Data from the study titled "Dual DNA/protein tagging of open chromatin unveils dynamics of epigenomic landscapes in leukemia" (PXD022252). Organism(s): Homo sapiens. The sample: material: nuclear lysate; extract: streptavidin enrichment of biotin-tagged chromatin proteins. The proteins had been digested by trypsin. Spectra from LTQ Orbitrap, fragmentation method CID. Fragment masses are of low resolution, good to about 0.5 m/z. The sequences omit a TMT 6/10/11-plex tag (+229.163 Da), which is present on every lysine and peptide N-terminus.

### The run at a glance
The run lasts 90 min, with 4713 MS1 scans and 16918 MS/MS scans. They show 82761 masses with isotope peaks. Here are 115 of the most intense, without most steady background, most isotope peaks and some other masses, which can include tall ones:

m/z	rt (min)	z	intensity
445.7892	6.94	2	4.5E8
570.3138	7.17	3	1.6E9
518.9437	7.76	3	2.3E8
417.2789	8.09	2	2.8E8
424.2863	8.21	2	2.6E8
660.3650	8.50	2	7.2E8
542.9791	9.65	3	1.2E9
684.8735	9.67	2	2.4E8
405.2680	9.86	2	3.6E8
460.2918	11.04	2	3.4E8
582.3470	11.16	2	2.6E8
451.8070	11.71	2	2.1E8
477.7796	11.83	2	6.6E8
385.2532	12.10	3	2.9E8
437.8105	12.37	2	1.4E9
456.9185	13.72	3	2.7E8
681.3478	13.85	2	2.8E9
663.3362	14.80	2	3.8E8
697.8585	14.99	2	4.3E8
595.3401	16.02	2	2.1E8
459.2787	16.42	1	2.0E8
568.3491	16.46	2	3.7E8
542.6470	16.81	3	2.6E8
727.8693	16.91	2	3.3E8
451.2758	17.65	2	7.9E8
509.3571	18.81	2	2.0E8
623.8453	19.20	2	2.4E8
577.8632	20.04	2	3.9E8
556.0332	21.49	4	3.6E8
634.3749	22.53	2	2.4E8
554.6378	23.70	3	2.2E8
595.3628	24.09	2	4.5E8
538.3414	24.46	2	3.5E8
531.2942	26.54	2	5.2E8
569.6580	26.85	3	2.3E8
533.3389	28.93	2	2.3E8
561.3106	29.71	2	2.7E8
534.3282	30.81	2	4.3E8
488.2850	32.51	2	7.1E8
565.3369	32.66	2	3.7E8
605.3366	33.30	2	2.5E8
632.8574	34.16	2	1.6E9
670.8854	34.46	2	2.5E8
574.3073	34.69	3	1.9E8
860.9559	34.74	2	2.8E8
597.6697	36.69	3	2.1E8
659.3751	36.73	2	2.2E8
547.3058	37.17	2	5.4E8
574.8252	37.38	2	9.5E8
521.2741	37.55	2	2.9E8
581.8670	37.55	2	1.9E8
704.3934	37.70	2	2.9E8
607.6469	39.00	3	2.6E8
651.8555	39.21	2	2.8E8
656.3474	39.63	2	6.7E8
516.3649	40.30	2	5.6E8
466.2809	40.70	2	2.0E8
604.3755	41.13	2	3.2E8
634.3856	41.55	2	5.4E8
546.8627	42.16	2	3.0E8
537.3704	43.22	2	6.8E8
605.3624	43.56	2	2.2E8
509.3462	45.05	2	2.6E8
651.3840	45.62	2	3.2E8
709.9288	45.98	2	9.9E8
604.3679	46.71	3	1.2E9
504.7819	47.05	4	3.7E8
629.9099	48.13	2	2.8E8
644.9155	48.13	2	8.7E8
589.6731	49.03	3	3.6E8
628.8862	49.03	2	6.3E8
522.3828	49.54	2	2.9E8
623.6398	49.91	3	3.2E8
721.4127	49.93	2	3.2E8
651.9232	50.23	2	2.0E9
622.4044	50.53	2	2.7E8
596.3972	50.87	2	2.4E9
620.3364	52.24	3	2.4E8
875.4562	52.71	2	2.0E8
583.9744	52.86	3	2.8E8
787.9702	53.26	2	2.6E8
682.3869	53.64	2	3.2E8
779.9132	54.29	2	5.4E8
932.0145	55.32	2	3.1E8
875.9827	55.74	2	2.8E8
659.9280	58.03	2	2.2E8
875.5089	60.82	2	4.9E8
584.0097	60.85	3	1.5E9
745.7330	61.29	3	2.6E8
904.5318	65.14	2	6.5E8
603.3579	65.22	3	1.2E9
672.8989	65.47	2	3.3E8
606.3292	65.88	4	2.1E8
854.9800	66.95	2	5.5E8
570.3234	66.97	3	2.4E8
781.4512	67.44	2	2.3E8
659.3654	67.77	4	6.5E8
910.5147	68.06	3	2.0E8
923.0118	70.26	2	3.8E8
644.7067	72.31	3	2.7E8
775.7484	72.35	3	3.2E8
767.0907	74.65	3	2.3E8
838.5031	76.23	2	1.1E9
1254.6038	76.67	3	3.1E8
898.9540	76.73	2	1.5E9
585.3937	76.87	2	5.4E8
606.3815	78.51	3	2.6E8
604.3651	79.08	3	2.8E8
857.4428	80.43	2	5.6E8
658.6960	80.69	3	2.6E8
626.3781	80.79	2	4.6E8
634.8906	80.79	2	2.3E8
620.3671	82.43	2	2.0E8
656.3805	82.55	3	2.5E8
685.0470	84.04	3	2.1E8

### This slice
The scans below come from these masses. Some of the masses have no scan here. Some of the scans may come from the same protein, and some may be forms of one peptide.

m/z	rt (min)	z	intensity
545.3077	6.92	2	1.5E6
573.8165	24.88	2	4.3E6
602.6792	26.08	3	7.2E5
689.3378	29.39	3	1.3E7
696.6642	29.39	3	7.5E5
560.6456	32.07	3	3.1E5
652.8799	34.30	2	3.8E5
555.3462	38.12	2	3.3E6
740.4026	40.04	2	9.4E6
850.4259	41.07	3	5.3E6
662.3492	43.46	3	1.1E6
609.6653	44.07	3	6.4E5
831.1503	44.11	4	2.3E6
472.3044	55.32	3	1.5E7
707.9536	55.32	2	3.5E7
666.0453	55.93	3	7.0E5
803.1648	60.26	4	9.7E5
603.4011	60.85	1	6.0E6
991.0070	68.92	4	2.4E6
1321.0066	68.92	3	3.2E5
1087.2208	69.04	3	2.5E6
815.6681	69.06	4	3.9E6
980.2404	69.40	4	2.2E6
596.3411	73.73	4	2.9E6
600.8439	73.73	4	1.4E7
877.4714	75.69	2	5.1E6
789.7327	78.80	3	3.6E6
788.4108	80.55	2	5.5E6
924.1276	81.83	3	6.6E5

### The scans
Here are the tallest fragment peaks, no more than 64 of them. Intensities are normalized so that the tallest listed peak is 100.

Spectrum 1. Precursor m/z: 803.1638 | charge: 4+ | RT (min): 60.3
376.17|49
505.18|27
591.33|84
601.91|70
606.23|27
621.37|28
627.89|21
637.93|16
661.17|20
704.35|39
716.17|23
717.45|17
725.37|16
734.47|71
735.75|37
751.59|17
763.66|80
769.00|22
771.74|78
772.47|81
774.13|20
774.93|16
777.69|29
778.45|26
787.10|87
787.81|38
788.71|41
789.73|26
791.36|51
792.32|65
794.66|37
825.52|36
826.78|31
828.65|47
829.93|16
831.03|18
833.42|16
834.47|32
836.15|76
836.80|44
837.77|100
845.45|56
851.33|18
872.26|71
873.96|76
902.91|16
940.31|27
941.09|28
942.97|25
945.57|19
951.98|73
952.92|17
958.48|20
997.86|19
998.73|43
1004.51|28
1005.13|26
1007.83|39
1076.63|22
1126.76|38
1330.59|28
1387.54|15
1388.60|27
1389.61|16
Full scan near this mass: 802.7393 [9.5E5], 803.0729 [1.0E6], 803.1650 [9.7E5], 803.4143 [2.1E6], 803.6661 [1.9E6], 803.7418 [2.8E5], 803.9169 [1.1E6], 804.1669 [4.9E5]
Candidate sequences: no reliable match

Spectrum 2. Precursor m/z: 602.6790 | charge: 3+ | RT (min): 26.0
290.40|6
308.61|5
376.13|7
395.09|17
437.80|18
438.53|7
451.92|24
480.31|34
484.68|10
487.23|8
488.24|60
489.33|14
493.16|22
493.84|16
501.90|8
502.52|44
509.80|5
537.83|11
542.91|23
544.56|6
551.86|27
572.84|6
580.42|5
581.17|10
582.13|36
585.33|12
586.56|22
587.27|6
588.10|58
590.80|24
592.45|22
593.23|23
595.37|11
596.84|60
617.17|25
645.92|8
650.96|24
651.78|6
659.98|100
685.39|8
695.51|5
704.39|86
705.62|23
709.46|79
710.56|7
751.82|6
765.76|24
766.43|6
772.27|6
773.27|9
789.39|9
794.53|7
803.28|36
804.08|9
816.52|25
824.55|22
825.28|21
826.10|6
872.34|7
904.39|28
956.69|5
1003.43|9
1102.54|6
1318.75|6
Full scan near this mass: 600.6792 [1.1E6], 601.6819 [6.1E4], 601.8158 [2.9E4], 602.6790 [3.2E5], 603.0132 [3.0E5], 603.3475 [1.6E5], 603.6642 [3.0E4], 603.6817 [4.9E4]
Candidate sequences:
#1 RTQSSLTVSEVLTR (0.99)
From: Leucine zipper protein 1 (LUZP1, Q86V48)
Peak annotations: 395.09 b5++, 451.92 b6++, 487.23 b2+, 488.24 y4+, 489.33 y4+ M+1, 493.16 b7-H2O++, 502.52 b7++, 542.91 b8-H2O++, 551.86 b8++, 595.37 b9++, 617.17 y5+, 650.96 b10-H2O++, 659.98 b10++, 685.39 b4-NH3+, 704.39 y6+, 709.46 b11++, 765.76 b12++, 772.27 b5-NH3+, 789.39 b5+, 803.28 y7+, 804.08 y7+ M+1, 816.52 b13++, 904.39 y8+, 1003.43 b7+, 1102.54 b8+, 1318.75 b10+

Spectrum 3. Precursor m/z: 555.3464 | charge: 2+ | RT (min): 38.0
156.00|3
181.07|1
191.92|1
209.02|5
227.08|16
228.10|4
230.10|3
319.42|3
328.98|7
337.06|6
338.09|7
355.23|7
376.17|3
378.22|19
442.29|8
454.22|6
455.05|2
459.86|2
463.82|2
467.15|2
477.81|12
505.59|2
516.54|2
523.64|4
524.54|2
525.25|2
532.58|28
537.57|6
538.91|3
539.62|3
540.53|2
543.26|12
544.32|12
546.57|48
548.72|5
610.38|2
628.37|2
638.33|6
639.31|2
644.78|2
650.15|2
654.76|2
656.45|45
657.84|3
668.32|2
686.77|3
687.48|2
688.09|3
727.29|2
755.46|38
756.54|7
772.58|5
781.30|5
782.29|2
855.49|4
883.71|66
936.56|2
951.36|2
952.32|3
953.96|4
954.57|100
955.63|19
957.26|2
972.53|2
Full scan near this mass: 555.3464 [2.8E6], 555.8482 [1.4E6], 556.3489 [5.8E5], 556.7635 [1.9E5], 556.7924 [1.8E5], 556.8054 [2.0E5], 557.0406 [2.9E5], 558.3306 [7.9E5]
Candidate sequences:
#1 VLTIVQAH (0.99)
From: General transcription and DNA repair factor IIH helicase/translocase subunit XPB (ERCC3, P19447)
Peak annotations: 156.00 y1+, 209.02 y2-H2O+, 227.08 y2+, 337.06 y3-H2O+, 338.09 y3-NH3+, 355.23 y3+, 442.29 b2+, 454.22 y4+, 455.05 y4+ M+1, 525.25 b3-H2O+, 543.26 b3+, 546.57 precursor-H2O++, 638.33 b4-H2O+, 639.31 b4-H2O+ M+1, 656.45 b4+, 668.32 y6+, 755.46 b5+, 756.54 b5+ M+1, 883.71 b6+, 936.56 b7-H2O+, 954.57 b7+, 955.63 b7+ M+1

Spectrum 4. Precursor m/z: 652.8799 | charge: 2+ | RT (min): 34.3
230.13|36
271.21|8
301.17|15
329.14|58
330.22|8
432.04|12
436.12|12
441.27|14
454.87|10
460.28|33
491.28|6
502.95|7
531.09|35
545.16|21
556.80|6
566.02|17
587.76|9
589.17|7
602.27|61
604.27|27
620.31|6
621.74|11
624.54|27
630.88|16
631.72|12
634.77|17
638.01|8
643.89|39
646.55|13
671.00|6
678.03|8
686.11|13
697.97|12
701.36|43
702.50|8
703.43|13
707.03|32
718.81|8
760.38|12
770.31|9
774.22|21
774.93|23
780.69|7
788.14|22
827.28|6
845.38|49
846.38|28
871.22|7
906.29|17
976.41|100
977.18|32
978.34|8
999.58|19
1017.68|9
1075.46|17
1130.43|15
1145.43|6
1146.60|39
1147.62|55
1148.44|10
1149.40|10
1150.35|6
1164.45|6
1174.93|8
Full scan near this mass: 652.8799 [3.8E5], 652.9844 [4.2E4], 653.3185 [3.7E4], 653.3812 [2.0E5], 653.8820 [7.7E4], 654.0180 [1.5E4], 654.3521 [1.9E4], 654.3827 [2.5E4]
Candidate sequences:
#1 VMAAVSTQLR (0.99)
From: Rho family-interacting cell polarization regulator 1 (RIPOR1, Q6ZS17)
Peak annotations: 271.21 y2-NH3+, 301.17 a1+, 329.14 b1+, 460.28 b2+, 531.09 b3+, 602.27 b4+, 604.27 y5+, 643.89 precursor-H2O++, 701.36 b5+, 702.50 b5+ M+1, 703.43 y6+, 760.38 a6+, 770.31 b6-H2O+, 774.22 y7+, 827.28 y8-H2O+, 845.38 y8+, 846.38 y8+ M+1, 976.41 y9+, 1130.43 b9+

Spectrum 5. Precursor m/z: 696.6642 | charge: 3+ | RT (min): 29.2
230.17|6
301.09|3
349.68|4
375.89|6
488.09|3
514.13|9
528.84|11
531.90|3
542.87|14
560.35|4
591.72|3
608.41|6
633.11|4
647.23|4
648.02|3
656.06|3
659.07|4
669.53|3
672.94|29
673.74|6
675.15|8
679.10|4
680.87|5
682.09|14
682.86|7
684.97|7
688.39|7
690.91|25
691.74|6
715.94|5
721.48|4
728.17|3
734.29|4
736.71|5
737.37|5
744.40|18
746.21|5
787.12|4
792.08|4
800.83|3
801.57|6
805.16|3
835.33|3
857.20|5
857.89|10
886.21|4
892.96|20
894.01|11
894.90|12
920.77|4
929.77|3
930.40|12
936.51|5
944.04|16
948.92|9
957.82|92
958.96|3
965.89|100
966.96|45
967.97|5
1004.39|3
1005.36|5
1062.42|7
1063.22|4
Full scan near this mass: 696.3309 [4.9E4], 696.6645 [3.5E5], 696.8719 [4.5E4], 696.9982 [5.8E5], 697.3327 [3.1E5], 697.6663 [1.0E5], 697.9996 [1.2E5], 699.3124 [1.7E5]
Candidate sequences:
#1 ATASSSAQEMEQQLAER with a sodium ion in place of a proton (+21.982 Da) (unlocalised) (0.40)
#2 other (0.60)
From: COP9 signalosome complex subunit 7b (COPS7B, Q9H9Q2), if the peptide is right
Peak annotations: 301.09 b1+, 514.13 y8++, 560.35 b4+, 647.23 b5+, 672.94 b11++, 690.91 precursor-H2O+++, 721.48 y12++, 734.29 b6+, 744.40 y6+, 857.89 b14++, 892.96 b15++, 948.92 b16-H2O++ or b16-NH3++, 957.82 b16++, 1062.42 b9+

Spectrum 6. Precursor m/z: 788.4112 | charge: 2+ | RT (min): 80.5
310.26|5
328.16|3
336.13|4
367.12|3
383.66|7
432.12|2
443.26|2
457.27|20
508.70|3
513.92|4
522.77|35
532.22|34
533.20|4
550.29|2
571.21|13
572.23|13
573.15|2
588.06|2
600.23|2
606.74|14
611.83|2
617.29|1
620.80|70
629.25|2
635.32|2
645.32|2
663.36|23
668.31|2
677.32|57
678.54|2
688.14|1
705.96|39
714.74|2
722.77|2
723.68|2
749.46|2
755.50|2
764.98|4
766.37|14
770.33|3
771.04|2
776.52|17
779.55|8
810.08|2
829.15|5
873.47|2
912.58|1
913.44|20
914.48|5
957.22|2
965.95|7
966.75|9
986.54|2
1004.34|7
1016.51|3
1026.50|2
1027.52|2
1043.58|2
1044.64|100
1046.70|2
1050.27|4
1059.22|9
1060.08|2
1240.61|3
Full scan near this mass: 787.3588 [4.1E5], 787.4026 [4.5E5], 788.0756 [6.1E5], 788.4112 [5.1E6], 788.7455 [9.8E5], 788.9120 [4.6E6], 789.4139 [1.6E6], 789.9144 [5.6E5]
Candidate sequences:
#1 LNDGHFMPVLGF (0.99)
From: Aldo-keto reductase family 1 member C1 (AKR1C1, Q04828) (or a close relative)
Peak annotations: 336.13 y3+, 457.27 b2+, 522.77 b7++, 532.22 y5+, 533.20 y5+ M+1, 571.21 b8++, 620.80 b9++, 663.36 y6+, 677.32 b10++, 705.96 b11++, 766.37 b5+, 779.55 precursor-H2O++, 913.44 b6+, 914.48 b6+ M+1, 1004.34 y9+, 1016.51 a7+, 1026.50 b7-H2O+, 1044.64 b7+, 1240.61 b9+

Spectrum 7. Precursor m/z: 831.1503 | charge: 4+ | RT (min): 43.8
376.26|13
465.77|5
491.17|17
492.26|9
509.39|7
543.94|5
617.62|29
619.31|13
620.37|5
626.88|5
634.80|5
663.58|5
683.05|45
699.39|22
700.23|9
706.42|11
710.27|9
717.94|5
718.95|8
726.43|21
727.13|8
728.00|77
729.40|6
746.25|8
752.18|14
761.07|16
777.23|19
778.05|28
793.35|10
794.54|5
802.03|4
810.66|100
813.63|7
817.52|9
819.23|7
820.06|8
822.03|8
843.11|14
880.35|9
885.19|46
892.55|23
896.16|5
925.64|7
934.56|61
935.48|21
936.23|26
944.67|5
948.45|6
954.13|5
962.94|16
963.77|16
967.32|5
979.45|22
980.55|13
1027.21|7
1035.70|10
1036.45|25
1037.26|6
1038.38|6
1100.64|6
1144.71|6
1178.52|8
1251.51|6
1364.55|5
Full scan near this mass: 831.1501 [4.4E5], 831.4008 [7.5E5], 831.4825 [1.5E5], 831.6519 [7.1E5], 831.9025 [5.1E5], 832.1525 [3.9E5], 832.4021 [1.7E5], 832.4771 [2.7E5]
Candidate sequences:
#1 ETASQTTSSEISSVMVGETEASSSSQDK (0.99)
From: Serine/threonine-protein phosphatase 4 regulatory subunit 2 (PPP4R2, Q9NY27)
Peak annotations: 376.26 y1+, 491.17 y2+, 619.31 y3+, 620.37 y3+ M+1, 634.80 y10++, 683.05 b11++, 699.39 y11++, 706.42 y4+, 726.43 b12++, 728.00 y12++, 729.40 b5-NH3+, 746.25 b5+, 793.35 y5+, 794.54 y5+ M+1, 810.66 b14-H2O++, 843.11 y14++, 880.35 y6+, 885.19 b15++, 892.55 y15++, 925.64 b16-H2O++, 934.56 b16++, 936.23 y16++, 948.45 b7+, 954.13 b17-H2O++, 962.94 b17++, 967.32 y7+, 979.45 y17++, 1036.45 y18++, 1100.64 y19++, 1364.55 b11+

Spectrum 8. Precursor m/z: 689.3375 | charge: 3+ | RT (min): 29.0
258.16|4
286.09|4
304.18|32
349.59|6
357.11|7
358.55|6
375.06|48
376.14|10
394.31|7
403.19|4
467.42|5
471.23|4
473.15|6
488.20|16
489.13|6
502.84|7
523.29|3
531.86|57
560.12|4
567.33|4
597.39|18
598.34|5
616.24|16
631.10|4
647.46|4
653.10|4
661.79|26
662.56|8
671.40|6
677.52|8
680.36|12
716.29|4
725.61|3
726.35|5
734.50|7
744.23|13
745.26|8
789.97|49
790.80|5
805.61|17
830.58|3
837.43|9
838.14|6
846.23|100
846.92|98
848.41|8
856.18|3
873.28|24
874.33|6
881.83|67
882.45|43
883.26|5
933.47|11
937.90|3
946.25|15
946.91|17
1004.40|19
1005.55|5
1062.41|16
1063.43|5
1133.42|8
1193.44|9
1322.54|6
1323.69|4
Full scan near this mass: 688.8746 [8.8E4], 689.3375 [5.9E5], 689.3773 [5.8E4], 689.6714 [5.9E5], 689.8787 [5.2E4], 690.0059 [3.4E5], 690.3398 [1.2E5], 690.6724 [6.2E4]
Candidate sequences:
#1 ATASSSAQEMEQQLAER (0.99)
From: COP9 signalosome complex subunit 7b (COPS7B, Q9H9Q2)
Peak annotations: 286.09 y2-H2O+, 304.18 y2+, 357.11 y3-H2O+, 375.06 y3+, 376.14 y3+ M+1, 471.23 y4-NH3+, 473.15 b3+, 488.20 y4+, 489.13 y4+ M+1, 502.84 y8++, 531.86 b9++, 560.12 b4+, 567.33 y9++, 597.39 b10++, 616.24 y5+, 661.79 b11++, 716.29 b6-H2O+, 744.23 y6+, 745.26 y6+ M+1, 789.97 b13++, 837.43 b14-H2O++, 846.23 b14++, 873.28 y7+, 881.83 b15++, 933.47 b8+, 946.91 b16++, 1004.40 y8+, 1005.55 y8+ M+1, 1062.41 b9+, 1063.43 b9+ M+1, 1133.42 y9+, 1193.44 b10+, 1322.54 b11+, 1323.69 b11+ M+1

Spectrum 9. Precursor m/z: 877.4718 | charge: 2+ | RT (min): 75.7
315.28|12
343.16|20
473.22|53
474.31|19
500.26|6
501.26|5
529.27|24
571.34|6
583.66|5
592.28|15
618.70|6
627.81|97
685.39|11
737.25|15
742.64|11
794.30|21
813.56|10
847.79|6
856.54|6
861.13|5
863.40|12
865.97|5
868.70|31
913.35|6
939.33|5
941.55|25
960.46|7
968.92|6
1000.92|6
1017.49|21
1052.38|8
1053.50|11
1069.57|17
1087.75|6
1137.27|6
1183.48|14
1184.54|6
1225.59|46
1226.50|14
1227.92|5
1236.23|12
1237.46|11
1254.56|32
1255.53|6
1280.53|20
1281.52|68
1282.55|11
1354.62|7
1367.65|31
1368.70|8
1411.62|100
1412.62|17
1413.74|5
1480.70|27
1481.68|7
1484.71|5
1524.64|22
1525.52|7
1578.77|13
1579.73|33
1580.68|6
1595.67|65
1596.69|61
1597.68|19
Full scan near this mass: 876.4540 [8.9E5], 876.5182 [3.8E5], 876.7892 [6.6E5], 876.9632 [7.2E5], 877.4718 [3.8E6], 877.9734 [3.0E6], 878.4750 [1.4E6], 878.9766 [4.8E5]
Candidate sequences: unidentified

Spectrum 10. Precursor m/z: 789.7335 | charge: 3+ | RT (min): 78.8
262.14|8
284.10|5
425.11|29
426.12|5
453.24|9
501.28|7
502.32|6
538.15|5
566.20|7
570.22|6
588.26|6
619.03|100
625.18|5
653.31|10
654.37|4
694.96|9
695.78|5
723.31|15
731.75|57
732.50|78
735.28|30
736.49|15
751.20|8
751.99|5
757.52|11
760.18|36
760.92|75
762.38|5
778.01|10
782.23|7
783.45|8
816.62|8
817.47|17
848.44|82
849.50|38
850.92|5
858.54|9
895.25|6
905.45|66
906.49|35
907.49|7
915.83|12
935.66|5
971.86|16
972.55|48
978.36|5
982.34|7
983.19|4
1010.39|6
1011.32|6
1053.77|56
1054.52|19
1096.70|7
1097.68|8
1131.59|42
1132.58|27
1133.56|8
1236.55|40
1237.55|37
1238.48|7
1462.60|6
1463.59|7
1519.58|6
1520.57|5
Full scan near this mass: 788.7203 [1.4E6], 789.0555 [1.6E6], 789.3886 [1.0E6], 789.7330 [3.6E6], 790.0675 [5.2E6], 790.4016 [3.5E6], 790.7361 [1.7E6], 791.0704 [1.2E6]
Candidate sequences:
#1 TGLSFLGPEPEDLEDLYSR (0.99)
From: 26S proteasome regulatory subunit 6B (PSMC4, P43686)
Peak annotations: 262.14 y2+, 425.11 y3+, 426.12 y3+ M+1, 453.24 b7++, 501.28 b3+, 538.15 y4+, 566.20 b9++, 588.26 b4+, 619.03 y10++, 653.31 y5+, 654.37 y5+ M+1, 723.31 y12-NH3++ or y12-H2O++, 731.75 y12++, 735.28 b5+, 760.18 y13++, 782.23 y6+, 816.62 y14++, 848.44 b6+, 849.50 b6+ M+1, 895.25 y7+, 905.45 b7+, 906.49 b7+ M+1, 915.83 b15++, 971.86 b16++, 1010.39 y8+, 1053.77 b17++, 1131.59 b9+, 1132.58 b9+ M+1, 1236.55 y10+, 1237.55 y10+ M+1, 1462.60 y12+, 1519.58 y13+, 1520.57 y13+ M+1

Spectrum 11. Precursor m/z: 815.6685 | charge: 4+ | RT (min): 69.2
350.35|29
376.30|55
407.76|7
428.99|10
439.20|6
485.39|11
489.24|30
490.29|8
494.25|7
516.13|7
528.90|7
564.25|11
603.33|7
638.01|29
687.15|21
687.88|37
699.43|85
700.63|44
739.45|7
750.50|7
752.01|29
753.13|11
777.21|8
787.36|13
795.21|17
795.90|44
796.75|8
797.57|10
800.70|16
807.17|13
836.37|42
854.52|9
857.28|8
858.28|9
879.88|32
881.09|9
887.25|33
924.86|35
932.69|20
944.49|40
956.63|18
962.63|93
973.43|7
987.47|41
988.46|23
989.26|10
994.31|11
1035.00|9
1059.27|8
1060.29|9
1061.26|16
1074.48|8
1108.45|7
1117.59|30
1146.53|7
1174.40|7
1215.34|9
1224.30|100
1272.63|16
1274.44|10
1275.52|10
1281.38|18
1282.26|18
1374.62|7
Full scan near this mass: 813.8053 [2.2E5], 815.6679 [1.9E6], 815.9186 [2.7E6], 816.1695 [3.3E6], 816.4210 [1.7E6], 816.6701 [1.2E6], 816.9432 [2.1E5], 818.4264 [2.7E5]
Candidate sequences:
#1 AEDNQSISAEVESGDTQELNVDPLLK (0.90)
From: Isoform 3 of Ligand-dependent corepressor (LCOR, Q96JN0-3)
Peak annotations: 350.35 y4++, 376.30 y1+, 407.76 y5++, 489.24 y2+, 490.29 y2+ M+1, 494.25 b7++, 638.01 b10++, 699.43 y4+, 752.01 b12++, 787.36 b5+, 795.21 b13++, 836.37 y13++, 857.28 b6-NH3+, 879.88 y14++, 944.49 y15++, 987.47 b7+, 988.46 b7+ M+1, 1060.29 b18++, 1074.48 b8+, 1174.40 b20++, 1274.44 b10+, 1281.38 b22++

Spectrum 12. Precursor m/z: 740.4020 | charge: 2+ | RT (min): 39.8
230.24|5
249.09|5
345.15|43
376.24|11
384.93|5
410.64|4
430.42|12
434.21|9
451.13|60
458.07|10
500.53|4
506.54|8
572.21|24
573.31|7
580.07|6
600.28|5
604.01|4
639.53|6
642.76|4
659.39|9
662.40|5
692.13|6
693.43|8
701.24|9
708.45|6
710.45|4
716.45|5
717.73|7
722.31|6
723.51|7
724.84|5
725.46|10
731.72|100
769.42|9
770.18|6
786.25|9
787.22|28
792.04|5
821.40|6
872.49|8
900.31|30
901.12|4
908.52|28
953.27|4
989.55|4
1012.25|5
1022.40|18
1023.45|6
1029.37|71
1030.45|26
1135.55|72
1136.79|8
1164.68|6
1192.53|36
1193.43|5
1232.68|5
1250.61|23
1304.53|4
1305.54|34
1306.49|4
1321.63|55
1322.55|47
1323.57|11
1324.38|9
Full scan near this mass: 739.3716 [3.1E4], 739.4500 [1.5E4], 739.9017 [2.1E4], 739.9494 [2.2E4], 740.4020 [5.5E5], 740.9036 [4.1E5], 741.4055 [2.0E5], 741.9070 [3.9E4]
Candidate sequences:
#1 DLNSQLEYLR (0.99)
From: Structural maintenance of chromosomes flexible hinge domain-containing protein 1 (SMCHD1, A6NHR9)
Peak annotations: 345.15 b1+, 434.21 y3-NH3+, 451.13 y3+, 458.07 b2+, 572.21 b3+, 573.31 b3+ M+1, 580.07 y4+, 659.39 b4+, 693.43 y5+, 731.72 precursor-H2O++, 769.42 b5-H2O+, 787.22 b5+, 821.40 y6+, 900.31 b6+, 901.12 b6+ M+1, 908.52 y7+, 1022.40 y8+, 1023.45 y8+ M+1, 1029.37 b7+, 1030.45 b7+ M+1, 1135.55 y9+, 1192.53 b8+, 1193.43 b8+ M+1, 1305.54 b9+, 1306.49 b9+ M+1

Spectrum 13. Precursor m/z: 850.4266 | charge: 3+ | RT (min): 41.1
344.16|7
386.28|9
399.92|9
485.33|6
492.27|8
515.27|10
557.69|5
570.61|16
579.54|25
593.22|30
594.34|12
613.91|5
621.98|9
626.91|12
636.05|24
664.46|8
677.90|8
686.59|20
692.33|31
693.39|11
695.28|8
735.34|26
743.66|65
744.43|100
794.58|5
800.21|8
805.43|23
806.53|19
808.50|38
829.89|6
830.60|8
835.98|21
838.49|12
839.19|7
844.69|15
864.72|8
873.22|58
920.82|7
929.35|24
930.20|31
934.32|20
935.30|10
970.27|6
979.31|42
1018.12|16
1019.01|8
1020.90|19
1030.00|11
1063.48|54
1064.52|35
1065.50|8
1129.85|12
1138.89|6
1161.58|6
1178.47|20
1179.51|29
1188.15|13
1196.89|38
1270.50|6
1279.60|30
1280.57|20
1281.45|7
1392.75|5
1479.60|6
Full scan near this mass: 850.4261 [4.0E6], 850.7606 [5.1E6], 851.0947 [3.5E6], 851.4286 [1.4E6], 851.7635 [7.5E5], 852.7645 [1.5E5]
Candidate sequences:
#1 REPGENGTSLTDEELVTMSVR (0.99)
From: Transcription factor MafG (MAFG, O15525)
Peak annotations: 344.16 y3-NH3+, 386.28 b1+, 399.92 b5++, 485.33 b7++, 492.27 y4+, 515.27 b2+, 579.54 b9++, 593.22 y5+, 626.91 b10-H2O++, 636.05 b10++, 686.59 b11++, 692.33 y6+, 693.39 y6+ M+1, 735.34 b12-NH3++ or b12-H2O++, 743.66 b12++, 805.43 y7+, 808.50 b13++, 844.69 precursor-H2O+++, 873.22 b14++, 929.35 b15++, 934.32 y8+, 935.30 y8+ M+1, 979.31 b16++, 1018.12 y19++, 1020.90 b17-NH3++ or b17-H2O++, 1030.00 b17++, 1063.48 y9+, 1064.52 y9+ M+1, 1161.58 y10-NH3+, 1178.47 y10+, 1179.51 b20-NH3++ or b20-H2O++, 1188.15 b20++, 1270.50 b10+, 1279.60 y11+, 1280.57 y11+ M+1, 1392.75 y12+, 1479.60 y13+

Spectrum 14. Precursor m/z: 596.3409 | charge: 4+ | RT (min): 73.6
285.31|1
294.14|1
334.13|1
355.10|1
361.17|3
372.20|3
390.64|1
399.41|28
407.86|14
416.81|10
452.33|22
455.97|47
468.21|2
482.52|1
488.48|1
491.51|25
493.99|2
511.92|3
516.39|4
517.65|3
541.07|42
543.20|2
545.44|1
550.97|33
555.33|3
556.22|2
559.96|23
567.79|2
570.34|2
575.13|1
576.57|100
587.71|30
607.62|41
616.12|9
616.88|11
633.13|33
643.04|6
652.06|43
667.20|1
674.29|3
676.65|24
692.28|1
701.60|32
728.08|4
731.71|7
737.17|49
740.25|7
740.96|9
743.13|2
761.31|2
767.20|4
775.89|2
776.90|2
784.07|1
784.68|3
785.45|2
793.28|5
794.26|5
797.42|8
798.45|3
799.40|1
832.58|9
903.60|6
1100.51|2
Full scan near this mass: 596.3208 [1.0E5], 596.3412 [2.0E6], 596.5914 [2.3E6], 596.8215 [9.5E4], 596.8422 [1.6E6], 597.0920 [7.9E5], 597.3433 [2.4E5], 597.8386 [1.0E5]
Candidate sequences:
#1 MPSESAAQSLAVALPLQT(-h2o)K (0.90)
From: Pleiotropic regulator 1 (PLRG1, O43660)
Peak annotations: 361.17 b1+, 399.41 y5++, 416.81 b6++, 452.33 b7++, 455.97 y6++, 491.51 y7++, 541.07 y8++, 550.97 b9-H2O++, 559.96 b9++, 576.57 y9++, 587.71 y3+, 607.62 b10-H2O++, 633.13 y10++, 643.04 b11-H2O++, 652.06 b11++, 674.29 b4+, 676.65 y11++, 701.60 b12++, 728.08 b13-H2O++, 731.71 y12-H2O++, 737.17 b13++, 767.20 y13-H2O++, 784.68 b14-H2O++, 797.42 y5+, 798.45 y5+ M+1, 832.58 b6+, 903.60 b7+

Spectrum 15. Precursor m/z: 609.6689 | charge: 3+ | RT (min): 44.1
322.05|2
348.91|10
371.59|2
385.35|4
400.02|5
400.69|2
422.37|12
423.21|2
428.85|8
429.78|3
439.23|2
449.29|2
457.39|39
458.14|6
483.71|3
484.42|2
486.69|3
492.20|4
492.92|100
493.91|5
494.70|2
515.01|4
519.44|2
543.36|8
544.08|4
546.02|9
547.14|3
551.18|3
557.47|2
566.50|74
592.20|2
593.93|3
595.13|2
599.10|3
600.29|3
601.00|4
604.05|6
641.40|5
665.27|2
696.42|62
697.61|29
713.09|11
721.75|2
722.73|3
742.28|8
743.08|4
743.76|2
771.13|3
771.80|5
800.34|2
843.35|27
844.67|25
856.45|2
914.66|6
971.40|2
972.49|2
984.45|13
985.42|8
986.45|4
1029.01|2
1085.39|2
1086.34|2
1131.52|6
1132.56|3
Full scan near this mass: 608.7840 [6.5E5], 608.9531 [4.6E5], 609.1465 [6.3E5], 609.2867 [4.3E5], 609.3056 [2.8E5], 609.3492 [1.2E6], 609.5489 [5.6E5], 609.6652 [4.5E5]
Candidate sequences:
#1 GSTAPVGGGAFPTIVE(-h2o)R (0.65)
#2 GSTAPVGGGAFPT(-h2o)IVER (0.20)
#3 other (0.15)
From: Protein disulfide-isomerase A6 (PDIA6, Q15084)
Peak annotations, assuming the first: 348.91 y6++, 422.37 y7++, 428.85 b8++, 457.39 b9++, 492.92 b10++, 543.36 y11++, 546.02 b4+, 547.14 b4+ M+1, 566.50 b11++, 641.40 y13++, 665.27 b13++, 696.42 y6+, 697.61 y6+ M+1, 713.09 b14-H2O++, 742.28 b6+, 843.35 y7+, 856.45 b8+, 971.40 y9+, 984.45 b10+, 985.42 b10+ M+1, 1131.52 b11+, 1132.56 b11+ M+1

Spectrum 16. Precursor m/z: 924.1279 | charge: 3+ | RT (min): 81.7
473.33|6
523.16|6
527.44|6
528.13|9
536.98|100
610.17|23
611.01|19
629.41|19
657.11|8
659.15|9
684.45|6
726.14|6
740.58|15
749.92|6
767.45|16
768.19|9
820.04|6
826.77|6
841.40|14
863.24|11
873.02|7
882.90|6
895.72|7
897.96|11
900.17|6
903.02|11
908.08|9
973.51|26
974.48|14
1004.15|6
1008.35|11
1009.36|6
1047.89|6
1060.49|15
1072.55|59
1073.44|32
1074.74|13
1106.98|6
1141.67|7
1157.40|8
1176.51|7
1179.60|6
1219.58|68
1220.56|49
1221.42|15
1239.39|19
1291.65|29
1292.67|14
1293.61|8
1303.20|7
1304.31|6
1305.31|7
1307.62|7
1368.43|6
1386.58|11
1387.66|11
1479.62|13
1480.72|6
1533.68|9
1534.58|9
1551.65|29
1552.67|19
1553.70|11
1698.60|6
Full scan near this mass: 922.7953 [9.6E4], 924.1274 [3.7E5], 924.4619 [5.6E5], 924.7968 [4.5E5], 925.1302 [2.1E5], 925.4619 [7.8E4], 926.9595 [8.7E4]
Candidate sequences:
#1 GQLTTDQVFPYPSVLNEEQTQF (0.90)
From: Very long-chain specific acyl-CoA dehydrogenase, mitochondrial (ACADVL, P49748)
Peak annotations: 523.16 y4+, 536.98 b8++, 629.41 b4+, 740.58 b11++, 873.02 b14-H2O++, 973.51 b7+, 974.48 b7+ M+1, 1008.35 y8+, 1009.36 y8+ M+1, 1060.49 b17++, 1072.55 b8+, 1073.44 b8+ M+1, 1176.51 y10-H2O+, 1179.60 b19-H2O++, 1219.58 b9+, 1220.56 b9+ M+1, 1239.39 b20++, 1291.65 y11+, 1292.67 y11+ M+1, 1303.20 b21++, 1479.62 b11+, 1480.72 b11+ M+1, 1533.68 y13-H2O+, 1551.65 y13+, 1552.67 y13+ M+1

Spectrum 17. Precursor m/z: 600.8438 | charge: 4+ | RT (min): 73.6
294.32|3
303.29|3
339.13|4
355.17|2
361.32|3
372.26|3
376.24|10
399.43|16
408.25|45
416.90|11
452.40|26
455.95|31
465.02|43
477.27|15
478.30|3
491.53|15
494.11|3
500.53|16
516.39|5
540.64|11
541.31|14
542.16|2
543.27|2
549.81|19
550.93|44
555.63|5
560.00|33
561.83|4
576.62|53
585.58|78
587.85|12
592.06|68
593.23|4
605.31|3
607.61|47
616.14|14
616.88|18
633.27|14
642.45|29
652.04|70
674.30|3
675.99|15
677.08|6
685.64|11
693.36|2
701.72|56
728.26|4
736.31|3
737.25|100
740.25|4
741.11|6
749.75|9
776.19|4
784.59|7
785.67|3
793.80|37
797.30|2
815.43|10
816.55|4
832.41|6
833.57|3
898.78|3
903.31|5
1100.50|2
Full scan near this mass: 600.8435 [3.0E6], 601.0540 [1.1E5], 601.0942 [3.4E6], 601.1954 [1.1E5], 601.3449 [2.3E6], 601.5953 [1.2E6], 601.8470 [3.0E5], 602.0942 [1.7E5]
Against scan 14, the neutral mass is about 18.01 Da heavier. Shared peaks include that scan's b6+, b6++, b7+, b7++, b9++, b11++, b12++ and b13++. Shifted by that mass, divided by the ion's charge: that scan's y3+ to 605.31, y5+ to 815.43, y5++ to 408.25, y6++ to 465.02, y7++ to 500.53.
Candidate sequences:
#1 MPSESAAQSLAVALPLQTK (0.99)
From: Pleiotropic regulator 1 (PLRG1, O43660)
Peak annotations: 303.29 y3++, 361.32 b1+, 376.24 y1+, 408.25 y5++, 416.90 b6++, 452.40 b7++, 465.02 y6++, 477.27 y2+, 478.30 y2+ M+1, 500.53 y7++, 549.81 y8++, 550.93 b9-H2O++, 560.00 b9++, 585.58 y9++, 605.31 y3+, 607.61 b10-H2O++, 616.14 b10++, 652.04 b11++, 674.30 b4+, 685.64 y11++, 701.72 b12++, 737.25 b13++, 749.75 y12++, 793.80 b14++, 815.43 y5+, 816.55 y5+ M+1, 832.41 b6+, 833.57 b6+ M+1, 903.31 b7+, 1100.50 b9-H2O+

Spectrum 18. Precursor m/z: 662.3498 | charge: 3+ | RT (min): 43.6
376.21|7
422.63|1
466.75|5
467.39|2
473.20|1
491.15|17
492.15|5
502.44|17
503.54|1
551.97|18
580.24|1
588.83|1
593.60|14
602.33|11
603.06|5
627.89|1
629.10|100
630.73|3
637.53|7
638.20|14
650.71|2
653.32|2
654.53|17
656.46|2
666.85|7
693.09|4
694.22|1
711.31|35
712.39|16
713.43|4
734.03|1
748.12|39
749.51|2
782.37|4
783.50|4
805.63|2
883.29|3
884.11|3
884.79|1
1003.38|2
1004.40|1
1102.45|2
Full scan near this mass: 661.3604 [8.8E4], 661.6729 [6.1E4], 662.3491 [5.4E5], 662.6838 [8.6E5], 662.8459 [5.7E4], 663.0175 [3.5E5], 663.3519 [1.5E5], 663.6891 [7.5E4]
Candidate sequences:
#1 N(deam)GNPTFAAVTAGYDK (0.75)
#2 NGN(deam)PTFAAVTAGYDK (0.10)
#3 other (0.15)
From: Transmembrane protein 131 (TMEM131, Q92545)
Peak annotations, assuming the first: 376.21 y1+, 466.75 b7++, 491.15 y2+, 492.15 y2+ M+1, 502.44 b8++, 551.97 b9++, 593.60 b10-H2O++, 602.33 b10++, 629.10 b11-H2O++, 638.20 b11++, 654.53 y3+, 656.46 precursor-H2O+++, 711.31 y4+, 712.39 y4+ M+1, 748.12 b13++, 782.37 y5+, 783.50 y13-H2O++, 805.63 b14++, 883.29 y6+

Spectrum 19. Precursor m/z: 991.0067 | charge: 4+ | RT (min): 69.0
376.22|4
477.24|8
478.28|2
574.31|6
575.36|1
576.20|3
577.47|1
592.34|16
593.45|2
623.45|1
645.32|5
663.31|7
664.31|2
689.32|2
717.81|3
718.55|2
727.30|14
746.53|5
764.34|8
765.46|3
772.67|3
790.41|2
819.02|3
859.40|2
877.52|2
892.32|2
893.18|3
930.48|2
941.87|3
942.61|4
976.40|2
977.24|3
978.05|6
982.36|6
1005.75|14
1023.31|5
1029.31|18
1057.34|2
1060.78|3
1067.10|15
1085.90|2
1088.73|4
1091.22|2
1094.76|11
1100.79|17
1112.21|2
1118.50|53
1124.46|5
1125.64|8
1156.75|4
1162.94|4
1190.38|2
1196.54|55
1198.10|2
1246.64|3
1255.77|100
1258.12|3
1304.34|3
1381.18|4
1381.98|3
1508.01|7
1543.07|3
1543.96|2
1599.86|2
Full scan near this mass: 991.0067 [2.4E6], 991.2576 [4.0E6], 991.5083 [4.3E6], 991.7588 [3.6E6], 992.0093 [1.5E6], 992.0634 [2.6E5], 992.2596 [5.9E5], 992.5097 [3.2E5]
Candidate sequences:
#1 QYPANQGQEVEYFVAGTHPYPPGPGVALTADTK (0.90)
From: Pleiotropic regulator 1 (PLRG1, O43660)
Peak annotations: 376.22 y1+, 477.24 y2+, 478.28 y2+ M+1, 574.31 y3-H2O+, 575.36 y3-H2O+ M+1, 592.34 y3+, 593.45 y3+ M+1, 663.31 y4+, 664.31 y4+ M+1, 689.32 b4+, 764.34 y5+, 765.46 y5+ M+1, 877.52 y6+, 1005.75 b16++

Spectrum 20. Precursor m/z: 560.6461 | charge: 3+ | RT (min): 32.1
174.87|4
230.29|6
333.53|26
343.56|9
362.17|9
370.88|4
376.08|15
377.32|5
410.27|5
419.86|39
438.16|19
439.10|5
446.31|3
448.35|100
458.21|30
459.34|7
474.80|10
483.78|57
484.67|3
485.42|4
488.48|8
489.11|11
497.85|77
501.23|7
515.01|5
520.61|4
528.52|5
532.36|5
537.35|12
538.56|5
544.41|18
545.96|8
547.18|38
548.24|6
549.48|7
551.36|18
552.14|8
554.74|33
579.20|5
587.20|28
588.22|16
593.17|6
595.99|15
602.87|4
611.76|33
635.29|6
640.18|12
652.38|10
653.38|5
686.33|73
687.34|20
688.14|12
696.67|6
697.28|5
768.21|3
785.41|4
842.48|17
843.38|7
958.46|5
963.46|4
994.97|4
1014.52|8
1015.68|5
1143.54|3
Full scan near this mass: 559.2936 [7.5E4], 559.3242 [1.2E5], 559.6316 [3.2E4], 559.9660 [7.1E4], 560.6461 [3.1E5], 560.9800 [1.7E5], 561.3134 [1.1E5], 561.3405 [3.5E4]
Candidate sequences:
#1 AHVEGDGVVEGIIR (0.99)
From: Structural maintenance of chromosomes flexible hinge domain-containing protein 1 (SMCHD1, A6NHR9)
Peak annotations: 333.53 b4++, 343.56 y6++, 362.17 b5++, 410.27 a2+, 419.86 b6++, 438.16 b2+, 448.35 b7++, 458.21 y4+, 459.34 y4+ M+1, 497.85 b8++, 537.35 b3+, 547.18 b9++, 554.74 precursor-H2O+++, 587.20 y5+, 602.87 b10-H2O++, 611.76 b10++, 640.18 b11++, 686.33 y6+, 687.34 y6+ M+1, 785.41 y7+, 842.48 y8+, 843.38 y8+ M+1, 1014.52 y10+, 1015.68 y10+ M+1, 1143.54 y11+

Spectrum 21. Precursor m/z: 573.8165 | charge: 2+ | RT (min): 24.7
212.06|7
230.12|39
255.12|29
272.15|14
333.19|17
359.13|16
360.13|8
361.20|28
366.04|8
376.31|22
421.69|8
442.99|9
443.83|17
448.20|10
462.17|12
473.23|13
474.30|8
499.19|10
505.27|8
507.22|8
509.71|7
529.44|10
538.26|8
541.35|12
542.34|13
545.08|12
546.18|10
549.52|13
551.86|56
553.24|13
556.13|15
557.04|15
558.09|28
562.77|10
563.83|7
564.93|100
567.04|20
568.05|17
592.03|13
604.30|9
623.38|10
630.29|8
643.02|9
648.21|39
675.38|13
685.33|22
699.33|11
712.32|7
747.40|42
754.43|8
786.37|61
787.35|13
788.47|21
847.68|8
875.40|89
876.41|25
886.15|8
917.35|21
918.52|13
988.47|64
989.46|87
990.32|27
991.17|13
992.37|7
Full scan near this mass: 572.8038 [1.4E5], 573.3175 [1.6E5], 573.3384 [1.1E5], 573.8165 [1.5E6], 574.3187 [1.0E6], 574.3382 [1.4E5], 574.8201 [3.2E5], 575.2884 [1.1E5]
Candidate sequences:
#1 MTWVQPR (0.95)
From: 26S proteasome non-ATPase regulatory subunit 13 (PSMD13, Q9UNM6)
Peak annotations: 255.12 y2-NH3+, 272.15 y2+, 333.19 a1+, 361.20 b1+, 462.17 b2+, 499.19 y4+, 564.93 precursor-H2O++, 630.29 b3-H2O+, 648.21 b3+, 685.33 y5+, 747.40 b4+, 786.37 y6+, 787.35 y6+ M+1, 875.40 b5+, 876.41 b5+ M+1

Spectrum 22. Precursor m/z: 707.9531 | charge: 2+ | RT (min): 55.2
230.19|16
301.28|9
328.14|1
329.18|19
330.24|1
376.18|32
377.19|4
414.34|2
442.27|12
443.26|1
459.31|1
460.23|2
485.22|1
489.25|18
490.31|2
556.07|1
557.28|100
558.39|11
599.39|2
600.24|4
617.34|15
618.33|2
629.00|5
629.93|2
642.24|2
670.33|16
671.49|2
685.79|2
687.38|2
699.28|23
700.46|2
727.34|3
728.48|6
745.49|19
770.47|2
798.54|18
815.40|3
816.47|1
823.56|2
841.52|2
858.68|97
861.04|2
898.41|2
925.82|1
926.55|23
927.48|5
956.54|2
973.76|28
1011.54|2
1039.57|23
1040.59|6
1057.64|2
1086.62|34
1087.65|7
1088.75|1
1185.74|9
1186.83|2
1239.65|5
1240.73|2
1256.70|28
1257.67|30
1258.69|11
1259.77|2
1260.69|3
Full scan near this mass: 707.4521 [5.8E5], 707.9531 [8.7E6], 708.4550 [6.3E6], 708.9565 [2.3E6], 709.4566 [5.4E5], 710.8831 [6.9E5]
Candidate sequences:
#1 VLDLQQIK (0.99)
From: 26S proteasome non-ATPase regulatory subunit 13 (PSMD13, Q9UNM6)
Peak annotations: 301.28 a1+, 329.18 b1+, 376.18 y1+, 377.19 y1+ M+1, 442.27 b2+, 443.26 b2+ M+1, 489.25 y2+, 490.31 y2+ M+1, 557.28 b3+, 558.39 b3+ M+1, 617.34 y3+, 618.33 y3+ M+1, 670.33 b4+, 671.49 b4+ M+1, 727.34 y4-H2O+, 728.48 y4-NH3+, 745.49 y4+, 770.47 a5+, 798.54 b5+, 858.68 y5+, 926.55 b6+, 927.48 b6+ M+1, 956.54 y6-NH3+, 1011.54 a7+, 1039.57 b7+, 1040.59 b7+ M+1, 1086.62 y7+, 1087.65 y7+ M+1

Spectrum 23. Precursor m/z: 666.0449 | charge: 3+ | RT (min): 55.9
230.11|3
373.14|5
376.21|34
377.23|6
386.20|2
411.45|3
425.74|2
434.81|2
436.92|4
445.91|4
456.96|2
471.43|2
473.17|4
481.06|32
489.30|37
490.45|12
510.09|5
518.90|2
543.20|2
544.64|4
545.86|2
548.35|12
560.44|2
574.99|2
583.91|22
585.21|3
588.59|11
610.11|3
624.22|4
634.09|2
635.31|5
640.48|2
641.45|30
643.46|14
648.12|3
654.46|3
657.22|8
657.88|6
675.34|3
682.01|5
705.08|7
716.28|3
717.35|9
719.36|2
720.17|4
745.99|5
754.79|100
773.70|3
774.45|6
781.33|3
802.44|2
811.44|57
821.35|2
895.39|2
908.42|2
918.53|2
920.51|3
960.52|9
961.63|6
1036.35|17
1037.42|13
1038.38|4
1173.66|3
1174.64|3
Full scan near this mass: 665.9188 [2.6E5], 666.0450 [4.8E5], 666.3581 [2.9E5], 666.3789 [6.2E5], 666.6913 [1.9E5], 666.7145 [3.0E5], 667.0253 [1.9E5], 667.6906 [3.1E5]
Candidate sequences:
#1 QSFQTSQPFQVLK (0.99)
From: DNA polymerase kappa (POLK, Q9UBT6)
Peak annotations: 376.21 y1+, 377.23 y1+ M+1, 481.06 y6++, 489.30 y2+, 490.45 y2+ M+1, 518.90 b7++, 588.59 y8++, 754.79 b11++, 821.35 b5+, 908.42 b6+, 960.52 y6+, 961.63 y6+ M+1, 1036.35 b7+, 1037.42 b7+ M+1

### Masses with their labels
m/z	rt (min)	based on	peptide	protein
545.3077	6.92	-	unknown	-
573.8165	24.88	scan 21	MTWVQPR	PSMD13
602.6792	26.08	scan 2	RTQSSLTVSEVLTR	LUZP1
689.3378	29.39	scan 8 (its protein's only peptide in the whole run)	ATASSSAQEMEQQLAER	COPS7B (rests on one peptide)
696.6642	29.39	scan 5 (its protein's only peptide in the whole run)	ATASSSAQEMEQQLAER + a sodium ion in place of a proton (+21.982 Da) (site open) (only a guess)	COPS7B, if the peptide is right (rests on one peptide)
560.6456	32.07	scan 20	AHVEGDGVVEGIIR	SMCHD1
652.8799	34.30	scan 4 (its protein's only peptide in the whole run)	VMAAVSTQLR	RIPOR1 (rests on one peptide)
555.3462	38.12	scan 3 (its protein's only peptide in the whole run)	VLTIVQAH	ERCC3 (rests on one peptide)
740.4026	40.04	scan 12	DLNSQLEYLR	SMCHD1
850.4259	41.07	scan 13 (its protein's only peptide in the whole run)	REPGENGTSLTDEELVTMSVR	MAFG (rests on one peptide)
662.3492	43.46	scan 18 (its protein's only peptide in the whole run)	N(deam)GNPTFAAVTAGYDK (site uncertain)	TMEM131 (rests on one peptide)
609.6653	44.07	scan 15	GSTAPVGGGAFPTIVE(-h2o)R (site uncertain)	PDIA6
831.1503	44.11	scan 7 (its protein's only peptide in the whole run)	ETASQTTSSEISSVMVGETEASSSSQDK	PPP4R2 (rests on one peptide)
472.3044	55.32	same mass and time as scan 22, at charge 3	VLDLQQIK	PSMD13
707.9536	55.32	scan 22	VLDLQQIK	PSMD13
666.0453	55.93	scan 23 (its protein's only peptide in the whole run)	QSFQTSQPFQVLK	POLK (rests on one peptide)
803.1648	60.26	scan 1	unknown	-
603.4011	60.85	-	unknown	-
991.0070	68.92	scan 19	QYPANQGQEVEYFVAGTHPYPPGPGVALTADTK	PLRG1
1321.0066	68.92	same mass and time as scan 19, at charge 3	QYPANQGQEVEYFVAGTHPYPPGPGVALTADTK	PLRG1
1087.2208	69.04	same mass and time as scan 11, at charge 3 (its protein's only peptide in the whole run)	AEDNQSISAEVESGDTQELNVDPLLK	LCOR (rests on one peptide)
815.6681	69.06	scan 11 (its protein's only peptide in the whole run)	AEDNQSISAEVESGDTQELNVDPLLK	LCOR (rests on one peptide)
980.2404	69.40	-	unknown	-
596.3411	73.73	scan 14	MPSESAAQSLAVALPLQT(-h2o)K	PLRG1
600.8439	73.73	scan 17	MPSESAAQSLAVALPLQTK	PLRG1
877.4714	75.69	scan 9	unknown	-
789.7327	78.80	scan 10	TGLSFLGPEPEDLEDLYSR	PSMC4
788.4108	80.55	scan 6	LNDGHFMPVLGF	AKR1C1 (or a close relative)
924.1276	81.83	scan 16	GQLTTDQVFPYPSVLNEEQTQF	ACADVL

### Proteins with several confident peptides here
- Scans 12 and 20: 2 peptides of Structural maintenance of chromosomes flexible hinge domain-containing protein 1 (SMCHD1, A6NHR9). These scans cover residues 415-428 and 1925-1934 of its 2005 residues.
- Scans 14, 17 and 19: 2 peptides of Pleiotropic regulator 1 (PLRG1, O43660). These scans cover residues 81-113 and 117-135 of its 514 residues.
- Scans 21 and 22: 2 peptides of 26S proteasome non-ATPase regulatory subunit 13 (PSMD13, Q9UNM6). These scans cover residues 333-347 of its 376 residues.